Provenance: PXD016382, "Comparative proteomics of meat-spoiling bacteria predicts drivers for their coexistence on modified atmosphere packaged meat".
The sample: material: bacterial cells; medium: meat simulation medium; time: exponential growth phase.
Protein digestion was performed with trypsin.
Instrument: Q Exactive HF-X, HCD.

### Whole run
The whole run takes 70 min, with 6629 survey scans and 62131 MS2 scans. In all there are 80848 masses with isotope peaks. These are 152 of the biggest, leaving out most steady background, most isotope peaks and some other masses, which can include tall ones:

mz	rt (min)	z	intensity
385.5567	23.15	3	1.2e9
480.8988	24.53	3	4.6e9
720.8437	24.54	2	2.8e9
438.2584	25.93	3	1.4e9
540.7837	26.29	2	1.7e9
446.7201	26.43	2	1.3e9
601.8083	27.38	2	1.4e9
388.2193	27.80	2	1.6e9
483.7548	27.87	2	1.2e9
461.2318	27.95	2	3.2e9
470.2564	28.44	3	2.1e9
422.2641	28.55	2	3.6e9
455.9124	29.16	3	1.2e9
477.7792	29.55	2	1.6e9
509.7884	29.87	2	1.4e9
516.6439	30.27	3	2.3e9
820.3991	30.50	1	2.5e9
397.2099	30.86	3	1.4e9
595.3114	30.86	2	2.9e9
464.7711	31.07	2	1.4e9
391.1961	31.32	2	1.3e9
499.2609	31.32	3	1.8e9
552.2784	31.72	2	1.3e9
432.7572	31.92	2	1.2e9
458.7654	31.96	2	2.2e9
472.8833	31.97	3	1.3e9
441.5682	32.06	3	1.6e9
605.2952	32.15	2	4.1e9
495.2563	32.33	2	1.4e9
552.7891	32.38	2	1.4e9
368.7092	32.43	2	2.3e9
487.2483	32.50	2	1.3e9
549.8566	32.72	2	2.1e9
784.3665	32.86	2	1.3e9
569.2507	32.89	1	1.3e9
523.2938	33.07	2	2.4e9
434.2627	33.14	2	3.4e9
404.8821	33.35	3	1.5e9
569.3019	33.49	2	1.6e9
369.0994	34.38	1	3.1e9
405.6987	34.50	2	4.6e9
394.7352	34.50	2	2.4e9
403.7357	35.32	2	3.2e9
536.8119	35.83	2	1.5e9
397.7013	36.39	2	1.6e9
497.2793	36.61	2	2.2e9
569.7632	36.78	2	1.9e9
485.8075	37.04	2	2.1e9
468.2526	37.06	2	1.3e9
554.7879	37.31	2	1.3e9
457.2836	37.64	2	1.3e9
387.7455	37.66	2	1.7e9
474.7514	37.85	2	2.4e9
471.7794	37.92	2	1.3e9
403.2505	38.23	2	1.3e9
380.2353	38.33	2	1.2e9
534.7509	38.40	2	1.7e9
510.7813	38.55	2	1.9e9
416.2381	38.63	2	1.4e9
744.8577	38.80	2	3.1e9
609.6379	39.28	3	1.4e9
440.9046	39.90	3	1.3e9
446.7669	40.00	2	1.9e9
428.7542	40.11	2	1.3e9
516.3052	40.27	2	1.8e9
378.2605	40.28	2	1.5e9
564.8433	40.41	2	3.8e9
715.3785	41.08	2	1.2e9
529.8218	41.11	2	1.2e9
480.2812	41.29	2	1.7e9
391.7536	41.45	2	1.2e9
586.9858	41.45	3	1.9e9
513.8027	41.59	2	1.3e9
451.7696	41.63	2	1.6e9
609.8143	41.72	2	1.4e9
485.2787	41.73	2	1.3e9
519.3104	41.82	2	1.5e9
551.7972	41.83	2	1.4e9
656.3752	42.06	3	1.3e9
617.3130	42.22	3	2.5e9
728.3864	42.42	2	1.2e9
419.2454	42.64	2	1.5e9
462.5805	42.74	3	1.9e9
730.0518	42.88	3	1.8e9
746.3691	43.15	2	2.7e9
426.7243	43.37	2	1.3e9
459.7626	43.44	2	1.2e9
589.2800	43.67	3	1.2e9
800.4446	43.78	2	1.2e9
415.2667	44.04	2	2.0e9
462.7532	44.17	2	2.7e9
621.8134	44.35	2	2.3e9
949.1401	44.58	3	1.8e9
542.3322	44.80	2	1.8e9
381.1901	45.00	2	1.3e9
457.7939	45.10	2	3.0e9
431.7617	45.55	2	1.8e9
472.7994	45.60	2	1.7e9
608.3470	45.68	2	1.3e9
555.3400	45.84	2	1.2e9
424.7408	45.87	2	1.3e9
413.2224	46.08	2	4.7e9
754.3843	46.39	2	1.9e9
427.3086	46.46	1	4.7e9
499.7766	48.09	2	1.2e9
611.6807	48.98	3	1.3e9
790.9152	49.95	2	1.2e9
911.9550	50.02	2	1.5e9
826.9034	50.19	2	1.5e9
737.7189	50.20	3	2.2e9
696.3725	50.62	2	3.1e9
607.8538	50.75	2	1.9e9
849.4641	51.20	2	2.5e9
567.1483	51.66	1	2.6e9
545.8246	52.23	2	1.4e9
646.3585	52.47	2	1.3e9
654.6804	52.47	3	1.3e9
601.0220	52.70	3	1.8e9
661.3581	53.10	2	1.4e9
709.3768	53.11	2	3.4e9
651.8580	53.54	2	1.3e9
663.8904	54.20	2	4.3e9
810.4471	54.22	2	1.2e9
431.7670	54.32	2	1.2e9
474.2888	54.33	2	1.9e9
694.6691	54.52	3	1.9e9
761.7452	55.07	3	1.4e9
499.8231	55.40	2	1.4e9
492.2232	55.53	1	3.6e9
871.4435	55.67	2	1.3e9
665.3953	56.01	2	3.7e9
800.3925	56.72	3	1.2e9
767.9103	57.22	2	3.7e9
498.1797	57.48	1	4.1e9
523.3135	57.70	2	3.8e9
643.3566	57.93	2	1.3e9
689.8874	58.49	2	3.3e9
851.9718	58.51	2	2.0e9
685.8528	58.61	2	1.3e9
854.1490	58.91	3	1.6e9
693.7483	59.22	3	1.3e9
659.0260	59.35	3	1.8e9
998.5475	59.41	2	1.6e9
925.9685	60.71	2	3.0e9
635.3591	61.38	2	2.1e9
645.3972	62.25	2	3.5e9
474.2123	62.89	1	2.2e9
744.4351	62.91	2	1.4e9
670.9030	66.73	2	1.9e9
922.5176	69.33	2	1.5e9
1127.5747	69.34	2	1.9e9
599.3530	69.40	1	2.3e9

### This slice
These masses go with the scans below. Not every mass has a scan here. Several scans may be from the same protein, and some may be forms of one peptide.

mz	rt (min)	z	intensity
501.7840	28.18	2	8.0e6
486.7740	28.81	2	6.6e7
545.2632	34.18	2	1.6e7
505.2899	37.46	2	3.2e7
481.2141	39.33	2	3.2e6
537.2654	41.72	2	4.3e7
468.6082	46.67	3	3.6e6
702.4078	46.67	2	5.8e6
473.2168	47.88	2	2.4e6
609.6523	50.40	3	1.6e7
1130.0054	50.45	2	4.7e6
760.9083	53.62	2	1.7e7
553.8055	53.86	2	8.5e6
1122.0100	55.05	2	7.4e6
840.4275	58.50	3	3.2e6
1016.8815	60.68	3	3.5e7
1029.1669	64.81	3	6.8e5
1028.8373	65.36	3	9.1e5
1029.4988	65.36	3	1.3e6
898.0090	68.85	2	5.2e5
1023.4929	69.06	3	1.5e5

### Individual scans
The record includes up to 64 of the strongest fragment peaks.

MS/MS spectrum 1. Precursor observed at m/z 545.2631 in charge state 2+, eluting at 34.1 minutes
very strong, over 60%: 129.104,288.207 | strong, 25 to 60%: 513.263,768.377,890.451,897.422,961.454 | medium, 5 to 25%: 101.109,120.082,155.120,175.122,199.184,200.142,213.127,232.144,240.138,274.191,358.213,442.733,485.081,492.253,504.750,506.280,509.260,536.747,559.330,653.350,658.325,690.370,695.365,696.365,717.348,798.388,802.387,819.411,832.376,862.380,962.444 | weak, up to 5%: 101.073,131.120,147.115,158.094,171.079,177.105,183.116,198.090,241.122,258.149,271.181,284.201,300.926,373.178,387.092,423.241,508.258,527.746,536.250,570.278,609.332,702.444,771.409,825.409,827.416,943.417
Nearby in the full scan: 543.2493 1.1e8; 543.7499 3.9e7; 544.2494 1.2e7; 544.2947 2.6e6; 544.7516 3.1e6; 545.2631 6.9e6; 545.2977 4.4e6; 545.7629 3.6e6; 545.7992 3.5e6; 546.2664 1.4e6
Matched peaks:
- y1 +R, 175.12
- y3 +TF, 423.24
- y4 +M[Oxidation], 570.28
- y5 +F, 717.35
- y6 +D, 832.38
- b2 +KE, 258.15
- b3 +D, 373.18
- y1-NH3, 158.09
- y4-CH4SO, 506.28
- y5-CH4SO, 653.35
- y6-CH4SO, 768.38
- y7-CH4SO, 897.42
- y7-H2O, 943.42
- b2-H2O, 240.14
- b2-NH3, 241.12
- a1, 101.11
- parent-CH4SO++, 513.26
- parent-NH3++, 536.75
- imm. F, 120.08
Leading candidate: KEDFM[Oxidation]TFR - 99%

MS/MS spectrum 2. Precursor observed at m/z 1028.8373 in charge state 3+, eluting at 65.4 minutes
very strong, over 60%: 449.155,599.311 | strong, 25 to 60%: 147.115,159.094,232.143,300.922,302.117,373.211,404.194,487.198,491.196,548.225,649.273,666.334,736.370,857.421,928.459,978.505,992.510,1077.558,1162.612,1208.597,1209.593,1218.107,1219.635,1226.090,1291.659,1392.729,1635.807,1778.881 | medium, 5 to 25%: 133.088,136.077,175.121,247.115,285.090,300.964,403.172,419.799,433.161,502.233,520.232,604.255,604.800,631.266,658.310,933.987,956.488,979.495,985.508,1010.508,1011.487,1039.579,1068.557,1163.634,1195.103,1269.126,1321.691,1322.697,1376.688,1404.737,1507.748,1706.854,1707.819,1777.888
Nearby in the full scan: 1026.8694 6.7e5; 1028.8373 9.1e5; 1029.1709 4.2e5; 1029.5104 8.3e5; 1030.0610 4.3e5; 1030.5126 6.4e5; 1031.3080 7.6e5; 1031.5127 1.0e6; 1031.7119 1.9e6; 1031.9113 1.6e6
Matched peaks:
- y1 +K, 147.12
- y3 +PE, 373.21
- y5 +PE, 599.31
- y6 +H, 736.37
- y8 +EI, 978.51
- y9 +V, 1077.56
- y10 +M, 1208.60
- y10++, 604.80
- y11 +L, 1321.69
- y12 +A, 1392.73
- y13 +D, 1507.75
- y15 +GA, 1635.81
- y16 +A, 1706.85
- y17 +A, 1777.89
- y24++, 1218.11
- b2 +WD, 302.12
- b3 +M[Oxidation], 449.16
- b4 +V, 548.23
- b5 +T, 649.27
- y24-NH3++, 1209.59
- b5-H2O, 631.27
- int M[Oxidation]V, 247.12
- imm. W, 159.09
- y11 isotope, 1322.70
- y17 isotope, 1778.88
Leading candidate: WDM[Oxidation]VTPMAMAGVAAGADALMVEIHPEPEK selected as M+1 - 98%

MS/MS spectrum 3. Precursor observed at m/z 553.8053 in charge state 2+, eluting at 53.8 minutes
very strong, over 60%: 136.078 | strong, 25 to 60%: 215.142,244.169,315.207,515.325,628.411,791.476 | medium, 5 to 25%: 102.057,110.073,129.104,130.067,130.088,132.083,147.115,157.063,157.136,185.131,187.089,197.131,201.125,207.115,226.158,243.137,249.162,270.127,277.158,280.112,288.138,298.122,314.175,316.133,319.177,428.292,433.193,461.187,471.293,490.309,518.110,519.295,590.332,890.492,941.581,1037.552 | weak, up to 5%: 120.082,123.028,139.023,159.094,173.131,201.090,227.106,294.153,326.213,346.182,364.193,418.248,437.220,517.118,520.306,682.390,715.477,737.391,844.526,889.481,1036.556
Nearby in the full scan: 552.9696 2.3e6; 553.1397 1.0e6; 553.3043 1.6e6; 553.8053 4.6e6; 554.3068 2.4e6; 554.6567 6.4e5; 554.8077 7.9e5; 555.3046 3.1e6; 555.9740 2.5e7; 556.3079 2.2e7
Matched peaks:
- y1 +K, 147.12
- y2 +P, 244.17
- y3 +A, 315.21
- y4 +I, 428.29
- y5 +S, 515.33
- y6 +L, 628.41
- y7 +Y, 791.48
- b2 +EW, 316.13
- y1-H2O, 129.10
- y1-NH3, 130.09
- y2-H2O, 226.16
- y5-H2O++, 249.16
- b2-H2O, 298.12
- b3-H2O, 461.19
- a1, 102.06
- a2, 288.14
- int LS-CO, 173.13
- int LS, 201.13
- int YL, 277.16
- int YLS-H2O, 346.18
- int YLS, 364.19
- imm. Y, 136.08
- imm. W, 159.09
Leading candidate: EWYLSIAPK - 99%
Probable second peptide in the scan: ALADLHFGEIATVSGR (3+), giving b2 185.13, y3 319.18, y4 418.25, y5 519.30, y6 590.33, y9 889.48, y10 1036.56

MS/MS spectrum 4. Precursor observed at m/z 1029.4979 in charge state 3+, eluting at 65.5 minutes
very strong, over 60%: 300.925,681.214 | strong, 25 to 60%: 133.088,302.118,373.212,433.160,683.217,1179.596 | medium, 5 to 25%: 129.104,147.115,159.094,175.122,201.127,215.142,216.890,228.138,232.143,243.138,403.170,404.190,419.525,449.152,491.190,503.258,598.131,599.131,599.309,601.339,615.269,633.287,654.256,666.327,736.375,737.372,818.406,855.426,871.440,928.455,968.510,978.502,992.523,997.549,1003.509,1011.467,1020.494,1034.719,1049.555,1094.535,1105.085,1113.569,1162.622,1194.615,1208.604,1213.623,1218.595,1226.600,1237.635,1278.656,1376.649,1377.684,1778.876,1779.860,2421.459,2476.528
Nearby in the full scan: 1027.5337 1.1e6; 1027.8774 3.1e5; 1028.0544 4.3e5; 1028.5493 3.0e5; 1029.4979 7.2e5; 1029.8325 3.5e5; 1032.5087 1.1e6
Matched peaks:
- y1 +K, 147.12
- y3 +PE, 373.21
- y5 +PE, 599.31
- y6 +H, 736.38
- y8 +EI, 978.50
- y10 +MV, 1208.60
- y15++, 818.41
- b2 +WD, 302.12
- b3 +M, 433.16
- b5 +VT, 633.29
- y1-H2O, 129.10
- b5-H2O, 615.27
- imm. W, 159.09
- y6 isotope, 737.37
Leading candidate: WDMVTPMAM[Oxidation]AGVAAGADALMVEIHPEPEK selected as M+3 - 45%; else WDMVTPM[Oxidation]AMAGVAAGADALMVEIHPEPEK selected as M+3 - 40%
These differ only in where the modification sits.

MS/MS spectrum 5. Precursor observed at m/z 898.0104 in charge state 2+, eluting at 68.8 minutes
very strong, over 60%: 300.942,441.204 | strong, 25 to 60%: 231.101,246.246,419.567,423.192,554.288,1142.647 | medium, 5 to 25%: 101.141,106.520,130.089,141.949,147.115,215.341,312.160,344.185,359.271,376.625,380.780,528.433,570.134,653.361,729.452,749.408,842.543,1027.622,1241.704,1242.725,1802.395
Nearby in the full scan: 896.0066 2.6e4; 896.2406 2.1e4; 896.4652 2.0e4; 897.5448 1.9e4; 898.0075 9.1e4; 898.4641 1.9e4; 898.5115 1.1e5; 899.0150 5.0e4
Matched peaks:
- y1 +K, 147.12
- y3 +LV, 359.27
- y6 +QEL, 729.45
- y7 +I, 842.54
- y9 +GQ, 1027.62
- y10 +D, 1142.65
- y11 +V, 1241.70
- b3 +[Gln->pyro-Glu]-QVT, 312.16
- b4 +E, 441.20
- b5 +L, 554.29
- b6 +V, 653.36
- y1-NH3, 130.09
- b4-H2O, 423.19
- int TE, 231.10
- int TEL, 344.19
Leading candidate: [Gln->pyro-Glu]-QVTELVDGQIQELLVK - 99%

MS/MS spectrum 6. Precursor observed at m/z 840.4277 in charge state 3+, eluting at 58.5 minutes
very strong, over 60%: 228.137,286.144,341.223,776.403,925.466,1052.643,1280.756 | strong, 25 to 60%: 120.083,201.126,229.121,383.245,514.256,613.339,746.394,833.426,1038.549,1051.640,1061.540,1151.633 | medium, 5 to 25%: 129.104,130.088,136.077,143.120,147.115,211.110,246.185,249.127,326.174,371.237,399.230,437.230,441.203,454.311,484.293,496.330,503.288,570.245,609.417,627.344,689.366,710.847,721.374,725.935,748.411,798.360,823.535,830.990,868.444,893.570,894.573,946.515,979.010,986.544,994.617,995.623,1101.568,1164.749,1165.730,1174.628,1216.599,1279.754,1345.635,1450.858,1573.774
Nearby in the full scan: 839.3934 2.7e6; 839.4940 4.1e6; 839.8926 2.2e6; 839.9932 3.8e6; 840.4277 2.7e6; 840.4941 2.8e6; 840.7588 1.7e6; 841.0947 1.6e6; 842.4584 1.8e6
Matched peaks:
- y1 +K, 147.12
- y4 +DLQ, 503.29
- y5 +W, 689.37
- y6 +G, 746.39
- y7 +S, 833.43
- y8 +I, 946.52
- y9 +D, 1061.54
- y10 +L, 1174.63
- b4, 484.29
- b5 +E, 613.34
- b6 +Y, 776.40
- b7++ +P, 437.23
- b8 +I, 986.54
- b9 +D, 1101.57
- b10 +D, 1216.60
- b11 +E, 1345.64
- y1-H2O, 129.10
- y1-NH3, 130.09
- y3-NH3, 371.24
- a6, 748.41
- int PID, 326.17
- int PIDD, 441.20
- int PIDDE, 570.25
- imm. Y, 136.08
Leading candidate: RDVIEYPIDDELDISGWDLQK - 98%
Probable second peptide in the scan: DIGIDLGTANVLIHVK (2+), giving b2 229.12, y2 246.19, b3 286.14, y3 383.25, b4 399.23, y4 496.33, b5 514.26, y5 609.42, b6 627.34, y8 893.57, y9 994.62, y10 1051.64, y12 1279.75

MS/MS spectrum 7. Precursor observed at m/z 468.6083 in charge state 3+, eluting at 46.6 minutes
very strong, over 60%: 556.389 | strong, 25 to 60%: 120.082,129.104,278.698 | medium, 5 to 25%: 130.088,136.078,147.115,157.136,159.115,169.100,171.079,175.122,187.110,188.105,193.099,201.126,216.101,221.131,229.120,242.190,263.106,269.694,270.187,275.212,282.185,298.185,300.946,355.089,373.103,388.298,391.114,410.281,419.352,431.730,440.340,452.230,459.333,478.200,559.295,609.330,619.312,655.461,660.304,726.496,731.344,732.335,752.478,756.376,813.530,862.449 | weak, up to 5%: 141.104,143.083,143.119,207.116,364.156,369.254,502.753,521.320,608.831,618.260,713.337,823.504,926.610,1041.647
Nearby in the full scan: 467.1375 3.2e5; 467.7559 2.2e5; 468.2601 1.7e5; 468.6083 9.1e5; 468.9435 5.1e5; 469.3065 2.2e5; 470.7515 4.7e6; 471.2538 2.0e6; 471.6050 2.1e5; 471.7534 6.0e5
Matched peaks:
- y1 +K, 147.12
- y2 +K, 275.21
- y3 +I, 388.30
- y4 +A, 459.33
- y5 +P, 556.39
- y5++, 278.70
- y6 +V, 655.46
- y7 +A, 726.50
- y8 +S, 813.53
- y9 +L, 926.61
- y10 +D, 1041.65
- y10++, 521.32
- b2 +NT, 216.10
- b4 +FD, 478.20
- y1-H2O, 129.10
- y1-NH3, 130.09
- y5-NH3++, 270.19
- b6-H2O, 660.30
- b7-H2O, 731.34
- b7-NH3, 732.34
- a2, 188.11
- int PA-CO, 141.10
- int PA, 169.10
- int LS, 201.13
- int DL, 229.12
- int IK, 242.19
- int FD, 263.11
- int PAI, 282.19
- int TFD, 364.16
- int PAIK, 410.28
- imm. F, 120.08
Leading candidate: NTFDLSAVPAIKK - 99%

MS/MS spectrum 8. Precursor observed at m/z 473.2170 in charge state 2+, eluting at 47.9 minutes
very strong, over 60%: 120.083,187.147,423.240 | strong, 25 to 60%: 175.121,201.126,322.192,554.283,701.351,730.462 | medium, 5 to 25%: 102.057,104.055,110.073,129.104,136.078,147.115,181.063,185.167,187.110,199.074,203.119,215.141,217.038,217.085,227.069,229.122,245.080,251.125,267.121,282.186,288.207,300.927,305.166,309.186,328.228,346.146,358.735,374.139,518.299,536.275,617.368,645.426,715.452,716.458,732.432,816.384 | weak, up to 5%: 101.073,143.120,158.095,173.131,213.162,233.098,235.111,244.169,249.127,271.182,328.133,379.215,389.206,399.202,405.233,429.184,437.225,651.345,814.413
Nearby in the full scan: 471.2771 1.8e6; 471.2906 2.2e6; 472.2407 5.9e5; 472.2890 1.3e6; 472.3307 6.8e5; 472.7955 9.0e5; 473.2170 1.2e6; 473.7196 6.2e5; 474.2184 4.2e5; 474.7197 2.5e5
Matched peaks:
- y1 +R, 175.12
- y2 +F, 322.19
- y3 +T, 423.24
- y4 +M, 554.28
- y5 +F, 701.35
- y6 +D, 816.38
- b2 +ED, 245.08
- y1-NH3, 158.10
- y2-NH3, 305.17
- y3-H2O, 405.23
- y4-H2O, 536.28
- b2-H2O, 227.07
- b3-H2O, 374.14
- a1, 102.06
- a2, 217.09
- int MT, 233.10
- int TF, 249.13
- imm. M, 104.06
- imm. F, 120.08
Leading candidate: EDFMTFR - 99%

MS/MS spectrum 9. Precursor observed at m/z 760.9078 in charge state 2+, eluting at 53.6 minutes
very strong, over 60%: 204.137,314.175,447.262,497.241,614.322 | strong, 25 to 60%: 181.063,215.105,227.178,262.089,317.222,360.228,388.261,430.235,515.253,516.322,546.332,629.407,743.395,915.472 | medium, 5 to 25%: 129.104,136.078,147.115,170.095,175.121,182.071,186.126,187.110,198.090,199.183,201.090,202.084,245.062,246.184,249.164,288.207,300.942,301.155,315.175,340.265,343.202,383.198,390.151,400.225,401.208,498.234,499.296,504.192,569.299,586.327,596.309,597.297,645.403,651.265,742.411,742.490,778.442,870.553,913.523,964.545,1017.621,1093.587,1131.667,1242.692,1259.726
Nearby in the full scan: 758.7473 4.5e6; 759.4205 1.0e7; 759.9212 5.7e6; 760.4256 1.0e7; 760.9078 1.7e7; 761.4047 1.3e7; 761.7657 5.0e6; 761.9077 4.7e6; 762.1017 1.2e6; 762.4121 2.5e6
Matched peaks:
- y1 +K, 147.12
- y2 +G, 204.14
- y3 +I, 317.22
- y4 +A, 388.26
- y5 +Q, 516.32
- y6 +L, 629.41
- y7 +L, 742.49
- y8 +Q, 870.55
- y9 +F, 1017.62
- y10 +N, 1131.67
- y11 +Q, 1259.73
- b2 +NM[Oxidation], 262.09
- b3 +Q, 390.15
- b4 +N, 504.19
- b5 +F, 651.27
- y1-H2O, 129.10
- y2-H2O, 186.13
- y2-NH3, 187.11
- y5-NH3, 499.30
- y11-NH3, 1242.69
- b2-CH4SO, 198.09
- b2-NH3, 245.06
Leading candidate: NM[Oxidation]QNFQLLQAIGK - 99%
Probable second peptide in the scan: AELIESVATSTGLTK (2+), giving b2 201.09, b3 314.18, b7 742.41, y8 778.44, y10 964.55, y11 1093.59

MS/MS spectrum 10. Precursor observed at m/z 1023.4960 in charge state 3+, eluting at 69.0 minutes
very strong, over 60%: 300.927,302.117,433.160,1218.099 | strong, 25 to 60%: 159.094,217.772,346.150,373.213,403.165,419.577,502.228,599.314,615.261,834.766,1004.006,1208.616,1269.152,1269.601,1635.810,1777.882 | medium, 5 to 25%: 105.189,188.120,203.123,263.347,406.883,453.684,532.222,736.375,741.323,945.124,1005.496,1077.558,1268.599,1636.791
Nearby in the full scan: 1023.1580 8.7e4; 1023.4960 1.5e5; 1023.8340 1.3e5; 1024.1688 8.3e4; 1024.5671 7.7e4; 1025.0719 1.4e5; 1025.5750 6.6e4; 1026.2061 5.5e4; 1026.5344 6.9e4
Matched peaks:
- y3 +PEK, 373.21
- y5 +PE, 599.31
- y6 +H, 736.38
- y9 +VEI, 1077.56
- y10 +M, 1208.62
- y15, 1635.81
- y17 +AA, 1777.88
- y24++, 1218.10
- y25++ +T, 1268.60
- b2 +WD, 302.12
- b3 +M, 433.16
- b4 +V, 532.22
- b5-H2O, 615.26
- imm. W, 159.09
Leading candidate: WDMVTPMAMAGVAAGADALMVEIHPEPEK selected as M+1 - 90%

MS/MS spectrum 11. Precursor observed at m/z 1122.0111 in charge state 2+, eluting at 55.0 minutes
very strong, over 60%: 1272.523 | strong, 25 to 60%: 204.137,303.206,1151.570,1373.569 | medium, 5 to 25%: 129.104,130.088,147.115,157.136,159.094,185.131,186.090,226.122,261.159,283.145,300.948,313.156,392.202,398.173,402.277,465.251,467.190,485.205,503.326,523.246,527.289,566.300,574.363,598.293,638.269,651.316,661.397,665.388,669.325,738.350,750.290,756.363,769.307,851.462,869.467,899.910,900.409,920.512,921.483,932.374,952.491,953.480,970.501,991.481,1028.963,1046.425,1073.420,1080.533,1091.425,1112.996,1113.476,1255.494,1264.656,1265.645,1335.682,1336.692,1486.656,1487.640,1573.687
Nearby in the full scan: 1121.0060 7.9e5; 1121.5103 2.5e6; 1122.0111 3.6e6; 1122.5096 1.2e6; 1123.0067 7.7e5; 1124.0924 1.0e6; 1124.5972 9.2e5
Matched peaks:
- y1 +K, 147.12
- y2 +N, 261.16
- y3 +M, 392.20
- y4 +M, 523.25
- y5 +D, 638.27
- y6 +M, 769.31
- y7 +Y, 932.37
- y8 +N, 1046.43
- y10 +PE, 1272.52
- y11 +T, 1373.57
- y12 +L, 1486.66
- y13 +S, 1573.69
- y15++ +PQ, 899.91
- b2 +AL, 185.13
- b7, 669.33
- b8 +S, 756.36
- b10 +LT, 970.50
- y1-H2O, 129.10
- y1-NH3, 130.09
- y10-NH3, 1255.49
- b7-H2O, 651.32
- b8-H2O, 738.35
- b10-H2O, 952.49
- a2, 157.14
- parent-NH3++, 1113.00
- int PQ, 226.12
- int GPQ, 283.15
- int PQS, 313.16
- int DGPQ, 398.17
- int PQSLT, 527.29
- int PENYMD, 750.29
- y15++ isotope, 900.41
Leading candidate: ALSDGPQSLTPENYMDMMNK selected as M+1 - 99%

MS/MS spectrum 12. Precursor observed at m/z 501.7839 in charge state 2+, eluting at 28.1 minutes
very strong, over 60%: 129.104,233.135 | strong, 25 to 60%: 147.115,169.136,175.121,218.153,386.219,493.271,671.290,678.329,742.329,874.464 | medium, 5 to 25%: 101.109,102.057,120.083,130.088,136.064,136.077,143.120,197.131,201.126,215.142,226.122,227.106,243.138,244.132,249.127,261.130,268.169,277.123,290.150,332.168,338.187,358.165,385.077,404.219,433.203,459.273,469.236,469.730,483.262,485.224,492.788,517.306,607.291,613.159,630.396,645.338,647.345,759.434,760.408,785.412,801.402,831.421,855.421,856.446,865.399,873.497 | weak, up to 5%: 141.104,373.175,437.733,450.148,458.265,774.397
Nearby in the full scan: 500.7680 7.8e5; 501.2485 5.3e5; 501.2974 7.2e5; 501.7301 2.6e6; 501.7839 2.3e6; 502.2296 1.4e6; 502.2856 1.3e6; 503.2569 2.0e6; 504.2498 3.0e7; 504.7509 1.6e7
Matched peaks:
- y1 +K, 147.12
- y2 +A, 218.15
- y4 +GE, 404.22
- y5 +I, 517.31
- y6 +I, 630.40
- y7 +E, 759.43
- y8 +D, 874.46
- y8++, 437.73
- b2 +KD, 244.13
- b3 +E, 373.18
- b7, 785.41
- b8 +A, 856.45
- y1-H2O, 129.10
- y1-NH3, 130.09
- y2-NH3, 201.13
- b2-H2O, 226.12
- b2-NH3, 227.11
- b4-NH3, 469.24
- a1, 101.11
- parent-NH3++, 493.27
- int DEI, 358.17
- imm. E, 102.06
Leading candidate: KDEIIGEAK - 99%

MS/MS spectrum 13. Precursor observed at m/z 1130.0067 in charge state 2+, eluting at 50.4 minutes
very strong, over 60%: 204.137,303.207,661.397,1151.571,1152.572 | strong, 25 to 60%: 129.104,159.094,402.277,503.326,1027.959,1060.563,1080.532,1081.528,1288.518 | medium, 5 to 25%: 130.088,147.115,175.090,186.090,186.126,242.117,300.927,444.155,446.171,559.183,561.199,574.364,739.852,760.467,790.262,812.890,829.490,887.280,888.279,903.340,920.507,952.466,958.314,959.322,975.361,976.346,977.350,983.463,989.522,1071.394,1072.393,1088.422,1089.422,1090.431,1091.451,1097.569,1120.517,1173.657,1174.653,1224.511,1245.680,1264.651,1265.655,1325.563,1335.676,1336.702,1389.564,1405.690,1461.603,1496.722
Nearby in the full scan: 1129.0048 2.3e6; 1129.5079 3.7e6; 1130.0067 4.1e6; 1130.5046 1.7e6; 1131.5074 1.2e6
Matched peaks:
- y1 +K, 147.12
- y10, 1288.52
- y11 +T, 1389.56
- y1-NH3, 130.09
- b10-H2O, 952.47
Leading candidate: ALSDGPQSLTPENYMDM[Oxidation]MNK selected as M+1 - 25%; else ALSDGPQSLTPENYM[Oxidation]DMMNK selected as M+1 - 20%; else ALSDGPQSLTPENYMDMM[Oxidation]NK selected as M+1 - 10%
These differ only in where the modification sits.

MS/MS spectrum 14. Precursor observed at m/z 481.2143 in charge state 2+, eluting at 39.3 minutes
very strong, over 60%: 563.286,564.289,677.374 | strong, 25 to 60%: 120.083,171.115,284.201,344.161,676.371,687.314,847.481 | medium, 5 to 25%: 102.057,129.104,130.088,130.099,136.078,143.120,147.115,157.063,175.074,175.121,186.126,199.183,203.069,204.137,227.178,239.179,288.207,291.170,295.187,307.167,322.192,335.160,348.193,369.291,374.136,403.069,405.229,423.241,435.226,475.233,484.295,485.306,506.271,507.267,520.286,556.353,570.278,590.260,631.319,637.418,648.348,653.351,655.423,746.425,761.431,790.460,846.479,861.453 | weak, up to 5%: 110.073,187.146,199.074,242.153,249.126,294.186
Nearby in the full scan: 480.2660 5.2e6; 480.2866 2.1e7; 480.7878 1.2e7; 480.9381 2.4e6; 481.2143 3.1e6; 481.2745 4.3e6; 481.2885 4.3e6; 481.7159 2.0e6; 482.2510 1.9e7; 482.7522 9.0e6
Compared with scan 8, this peptide measures about 15.99 Da heavier. Shared peaks include that scan's y1, y2 and y3. Moved by the same mass: that scan's y4 to 570.28.
Matched peaks:
- y1 +R, 175.12
- y2 +F, 322.19
- y3 +T, 423.24
- y4 +M[Oxidation], 570.28
- y3-H2O, 405.23
- y4-CH4SO, 506.27
- b3-H2O, 374.14
- a1, 102.06
- imm. F, 120.08
Leading candidate: EDFM[Oxidation]TFR - 90%

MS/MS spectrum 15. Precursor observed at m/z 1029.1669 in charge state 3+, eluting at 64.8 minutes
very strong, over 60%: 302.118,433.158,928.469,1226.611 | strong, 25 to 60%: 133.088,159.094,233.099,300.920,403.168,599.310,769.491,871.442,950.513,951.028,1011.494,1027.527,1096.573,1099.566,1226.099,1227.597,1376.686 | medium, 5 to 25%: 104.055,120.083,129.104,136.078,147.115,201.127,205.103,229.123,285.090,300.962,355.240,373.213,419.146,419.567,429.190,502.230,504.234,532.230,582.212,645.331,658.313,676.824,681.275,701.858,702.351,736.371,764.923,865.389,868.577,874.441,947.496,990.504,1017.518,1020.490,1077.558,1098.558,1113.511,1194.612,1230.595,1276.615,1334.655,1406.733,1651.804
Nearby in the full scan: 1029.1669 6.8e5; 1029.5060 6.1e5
Matched peaks:
- y1 +K, 147.12
- y3 +PE, 373.21
- y5 +PE, 599.31
- y6 +H, 736.37
- y9 +VEI, 1077.56
- y15, 1651.80
- y24++, 1226.10
- y25++ +T, 1276.62
- b2 +WD, 302.12
- b3 +M, 433.16
- b4 +V, 532.23
- y1-H2O, 129.10
- a4, 504.23
- imm. M, 104.06
- imm. W, 159.09
- y24++ isotope, 1226.61
Leading candidate: WDMVTPMAMAGVAAGADALM[Oxidation]VEIHPEPEK selected as M+2 - 80%; else WDMVTPMAM[Oxidation]AGVAAGADALMVEIHPEPEK selected as M+2 - 5%
These differ only in where the modification sits.

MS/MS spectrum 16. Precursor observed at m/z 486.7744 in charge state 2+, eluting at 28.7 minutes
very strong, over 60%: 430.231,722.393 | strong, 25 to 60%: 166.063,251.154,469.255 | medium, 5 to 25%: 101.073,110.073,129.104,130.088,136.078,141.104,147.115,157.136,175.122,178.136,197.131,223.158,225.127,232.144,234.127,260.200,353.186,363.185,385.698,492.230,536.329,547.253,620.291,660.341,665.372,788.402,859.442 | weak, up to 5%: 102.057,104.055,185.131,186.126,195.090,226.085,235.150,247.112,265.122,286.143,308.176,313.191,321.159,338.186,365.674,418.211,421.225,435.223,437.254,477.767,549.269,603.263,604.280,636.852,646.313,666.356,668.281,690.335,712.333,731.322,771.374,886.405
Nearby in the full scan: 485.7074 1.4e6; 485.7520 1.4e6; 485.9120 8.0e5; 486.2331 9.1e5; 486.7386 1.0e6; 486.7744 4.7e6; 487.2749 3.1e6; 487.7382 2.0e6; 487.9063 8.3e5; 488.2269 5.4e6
Matched peaks:
- y1 +R, 175.12
- y2 +Y, 338.19
- y3 +V, 437.25
- y4 +V, 536.33
- y5 +E, 665.37
- y6 +G, 722.39
- y7++ +H, 430.23
- b2 +LH, 251.15
- b3 +G, 308.18
- y2-NH3, 321.16
- y6-NH3++, 353.19
- y7-H2O++, 421.23
- a2, 223.16
- parent-H2O++, 477.77
- int HG, 195.09
- int GEV, 286.14
- imm. E, 102.06
- imm. H, 110.07
- imm. Y, 136.08
Leading candidate: LHGEVVYR - 99%

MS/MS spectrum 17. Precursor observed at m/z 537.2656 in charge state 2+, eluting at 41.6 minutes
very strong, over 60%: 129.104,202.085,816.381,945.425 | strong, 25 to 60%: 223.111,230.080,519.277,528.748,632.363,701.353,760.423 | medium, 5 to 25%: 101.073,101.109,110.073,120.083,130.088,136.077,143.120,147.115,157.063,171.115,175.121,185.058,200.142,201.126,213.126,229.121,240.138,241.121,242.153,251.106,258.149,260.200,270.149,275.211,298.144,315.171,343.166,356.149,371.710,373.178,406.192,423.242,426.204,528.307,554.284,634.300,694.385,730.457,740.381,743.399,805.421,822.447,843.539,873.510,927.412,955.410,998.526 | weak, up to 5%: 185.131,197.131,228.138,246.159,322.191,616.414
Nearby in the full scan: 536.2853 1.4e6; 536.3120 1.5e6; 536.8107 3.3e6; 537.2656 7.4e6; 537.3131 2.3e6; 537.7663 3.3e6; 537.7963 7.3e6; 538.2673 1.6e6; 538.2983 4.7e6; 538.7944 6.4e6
Against scan 1, this peptide measures about 16.00 Da lighter. Shared peaks include scan 1's b2, b3, y1 and y3. Shifted by that mass: scan 1's y4 to 554.28, y5 to 701.35, y6 to 816.38.
Matched peaks:
- y1 +R, 175.12
- y2 +F, 322.19
- y3 +T, 423.24
- y4 +M, 554.28
- y5 +F, 701.35
- y6 +D, 816.38
- y7 +E, 945.43
- b2 +KE, 258.15
- b3 +D, 373.18
- y7-H2O, 927.41
- b2-H2O, 240.14
- b2-NH3, 241.12
- b3-NH3, 356.15
- a1, 101.11
- parent-NH3++, 528.75
- imm. F, 120.08
Leading candidate: KEDFMTFR - 99%
Probable second peptide in the scan: SNIQLIC[Carbamidomethyl]AR (2+), giving b2 202.09, y2 246.16, b3 315.17, y3 406.19, y4 519.28, y5 632.36, y6 760.42, y7 873.51

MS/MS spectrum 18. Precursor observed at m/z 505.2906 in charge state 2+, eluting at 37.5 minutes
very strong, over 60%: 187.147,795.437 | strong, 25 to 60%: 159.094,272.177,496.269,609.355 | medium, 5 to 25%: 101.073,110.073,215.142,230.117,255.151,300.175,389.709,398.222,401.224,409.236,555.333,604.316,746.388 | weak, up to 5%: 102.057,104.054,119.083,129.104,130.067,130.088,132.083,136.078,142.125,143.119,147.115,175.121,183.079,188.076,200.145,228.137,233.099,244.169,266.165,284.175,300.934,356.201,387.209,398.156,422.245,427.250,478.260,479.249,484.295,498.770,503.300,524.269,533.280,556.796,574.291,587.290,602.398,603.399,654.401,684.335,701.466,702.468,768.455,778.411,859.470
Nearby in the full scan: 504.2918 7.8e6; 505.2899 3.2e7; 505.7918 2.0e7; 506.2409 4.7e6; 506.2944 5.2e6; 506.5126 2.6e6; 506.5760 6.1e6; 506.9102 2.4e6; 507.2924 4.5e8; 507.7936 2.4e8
Matched peaks:
- y1 +R, 175.12
- y2 +P, 272.18
- y3 +H, 409.24
- y4 +S, 496.27
- y5 +L, 609.36
- y6 +W, 795.44
- y6++, 398.22
- b2 +TI, 215.14
- b3 +W, 401.22
- y2-NH3, 255.15
- y4-H2O, 478.26
- y6-NH3, 778.41
- y6-NH3++, 389.71
- a2, 187.15
- int IW, 300.18
- int WLS, 387.21
- int WLSH, 524.27
- imm. H, 110.07
- imm. W, 159.09
Leading candidate: TIWLSHPR - 99%

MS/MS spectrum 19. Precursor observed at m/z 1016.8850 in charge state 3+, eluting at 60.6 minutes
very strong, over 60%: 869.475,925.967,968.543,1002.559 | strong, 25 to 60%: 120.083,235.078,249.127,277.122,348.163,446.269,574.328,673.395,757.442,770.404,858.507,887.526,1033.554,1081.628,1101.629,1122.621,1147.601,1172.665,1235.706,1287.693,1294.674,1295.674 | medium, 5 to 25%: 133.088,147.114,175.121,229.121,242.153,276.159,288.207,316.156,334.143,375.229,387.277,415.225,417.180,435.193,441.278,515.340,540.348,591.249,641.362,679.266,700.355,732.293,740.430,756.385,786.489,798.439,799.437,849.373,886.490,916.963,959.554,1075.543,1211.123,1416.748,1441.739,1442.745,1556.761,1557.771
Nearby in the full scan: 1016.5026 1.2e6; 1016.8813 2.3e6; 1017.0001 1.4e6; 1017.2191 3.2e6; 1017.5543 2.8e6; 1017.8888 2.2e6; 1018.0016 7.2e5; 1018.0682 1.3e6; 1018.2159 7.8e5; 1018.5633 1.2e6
Matched peaks:
- y1 +R, 175.12
- y2 +L, 288.21
- y5 +ASQ, 574.33
- y21++, 1211.12
- y25++, 1416.75
- b7, 740.43
- b8 +E, 869.48
Leading candidate: KSNPSLIEWLNSSIIYLETGDLASQLR selected as M+1 - 15%; else KSNPSLIEWLN[Deamidated]SSIIYLETGDLASQLR - 10%
The extra dalton could be deamidation or an isotope peak.

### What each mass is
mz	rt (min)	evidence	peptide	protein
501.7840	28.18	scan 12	KDEIIGEAK	Uncharacterized protein (A0AAW9JSA0)
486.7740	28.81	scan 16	LHGEVVYR	Uncharacterized protein (A0AAW9JSA0)
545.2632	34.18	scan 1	KEDFM[Oxidation]TFR	Uncharacterized protein (A0AAW9JSA0)
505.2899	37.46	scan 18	TIWLSHPR	Uncharacterized protein (A0AAW9JSA0)
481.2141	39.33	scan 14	EDFM[Oxidation]TFR	Uncharacterized protein (A0AAW9JSA0)
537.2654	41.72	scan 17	KEDFMTFR	Uncharacterized protein (A0AAW9JSA0)
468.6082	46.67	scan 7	NTFDLSAVPAIKK	aroF
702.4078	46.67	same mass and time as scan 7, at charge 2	NTFDLSAVPAIKK	aroF
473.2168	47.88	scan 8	EDFMTFR	Uncharacterized protein (A0AAW9JSA0)
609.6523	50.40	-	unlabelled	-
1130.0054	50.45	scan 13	ALSDGPQSLTPENYMDM[Oxidation]MNK selected as M+1 (only a guess)	aroF, if the peptide is right
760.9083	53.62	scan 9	NM[Oxidation]QNFQLLQAIGK	aroF
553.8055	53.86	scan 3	EWYLSIAPK	Nucleotidyltransferase domain-containing protein (A0AAW9JY81)
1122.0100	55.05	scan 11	ALSDGPQSLTPENYMDMMNK selected as M+1	aroF
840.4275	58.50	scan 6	RDVIEYPIDDELDISGWDLQK	Nucleotidyltransferase domain-containing protein (A0AAW9JY81)
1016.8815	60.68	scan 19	KSNPSLIEWLNSSIIYLETGDLASQLR selected as M+1 (only a guess)	Nucleotidyltransferase domain-containing protein (A0AAW9JY81), if the peptide is right
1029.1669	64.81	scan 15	WDMVTPMAMAGVAAGADALM[Oxidation]VEIHPEPEK selected as M+2 (site uncertain)	aroF
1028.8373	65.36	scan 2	WDM[Oxidation]VTPMAMAGVAAGADALMVEIHPEPEK selected as M+1	aroF
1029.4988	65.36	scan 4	WDMVTPMAM[Oxidation]AGVAAGADALMVEIHPEPEK selected as M+3 (site uncertain)	aroF
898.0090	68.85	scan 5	[Gln->pyro-Glu]-QVTELVDGQIQELLVK	Uncharacterized protein (A0AAW9JSA0)
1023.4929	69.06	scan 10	WDMVTPMAMAGVAAGADALMVEIHPEPEK selected as M+1	aroF

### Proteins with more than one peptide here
- Scans 1, 5, 8, 12, 14, 16, 17 and 18: 6 peptides of Uncharacterized protein (RAK27_07450, A0AAW9JSA0). These scans cover residues 9-57 of its 66 residues.
- Scans 2, 4, 7, 9, 10, 11 and 15: 4 peptides of 3-deoxy-7-phosphoheptulonate synthase (aroF, A0AAW9JVY2). These scans cover residues 187-199, 248-260 and 277-325 of its 336 residues. Scan 13 may belong here too.
- Scans 3 and 6: 2 peptides of Nucleotidyltransferase domain-containing protein (RAK27_13070, A0AAW9JY81). These scans cover residues 55-84 of its 257 residues. Scan 19 may belong here too.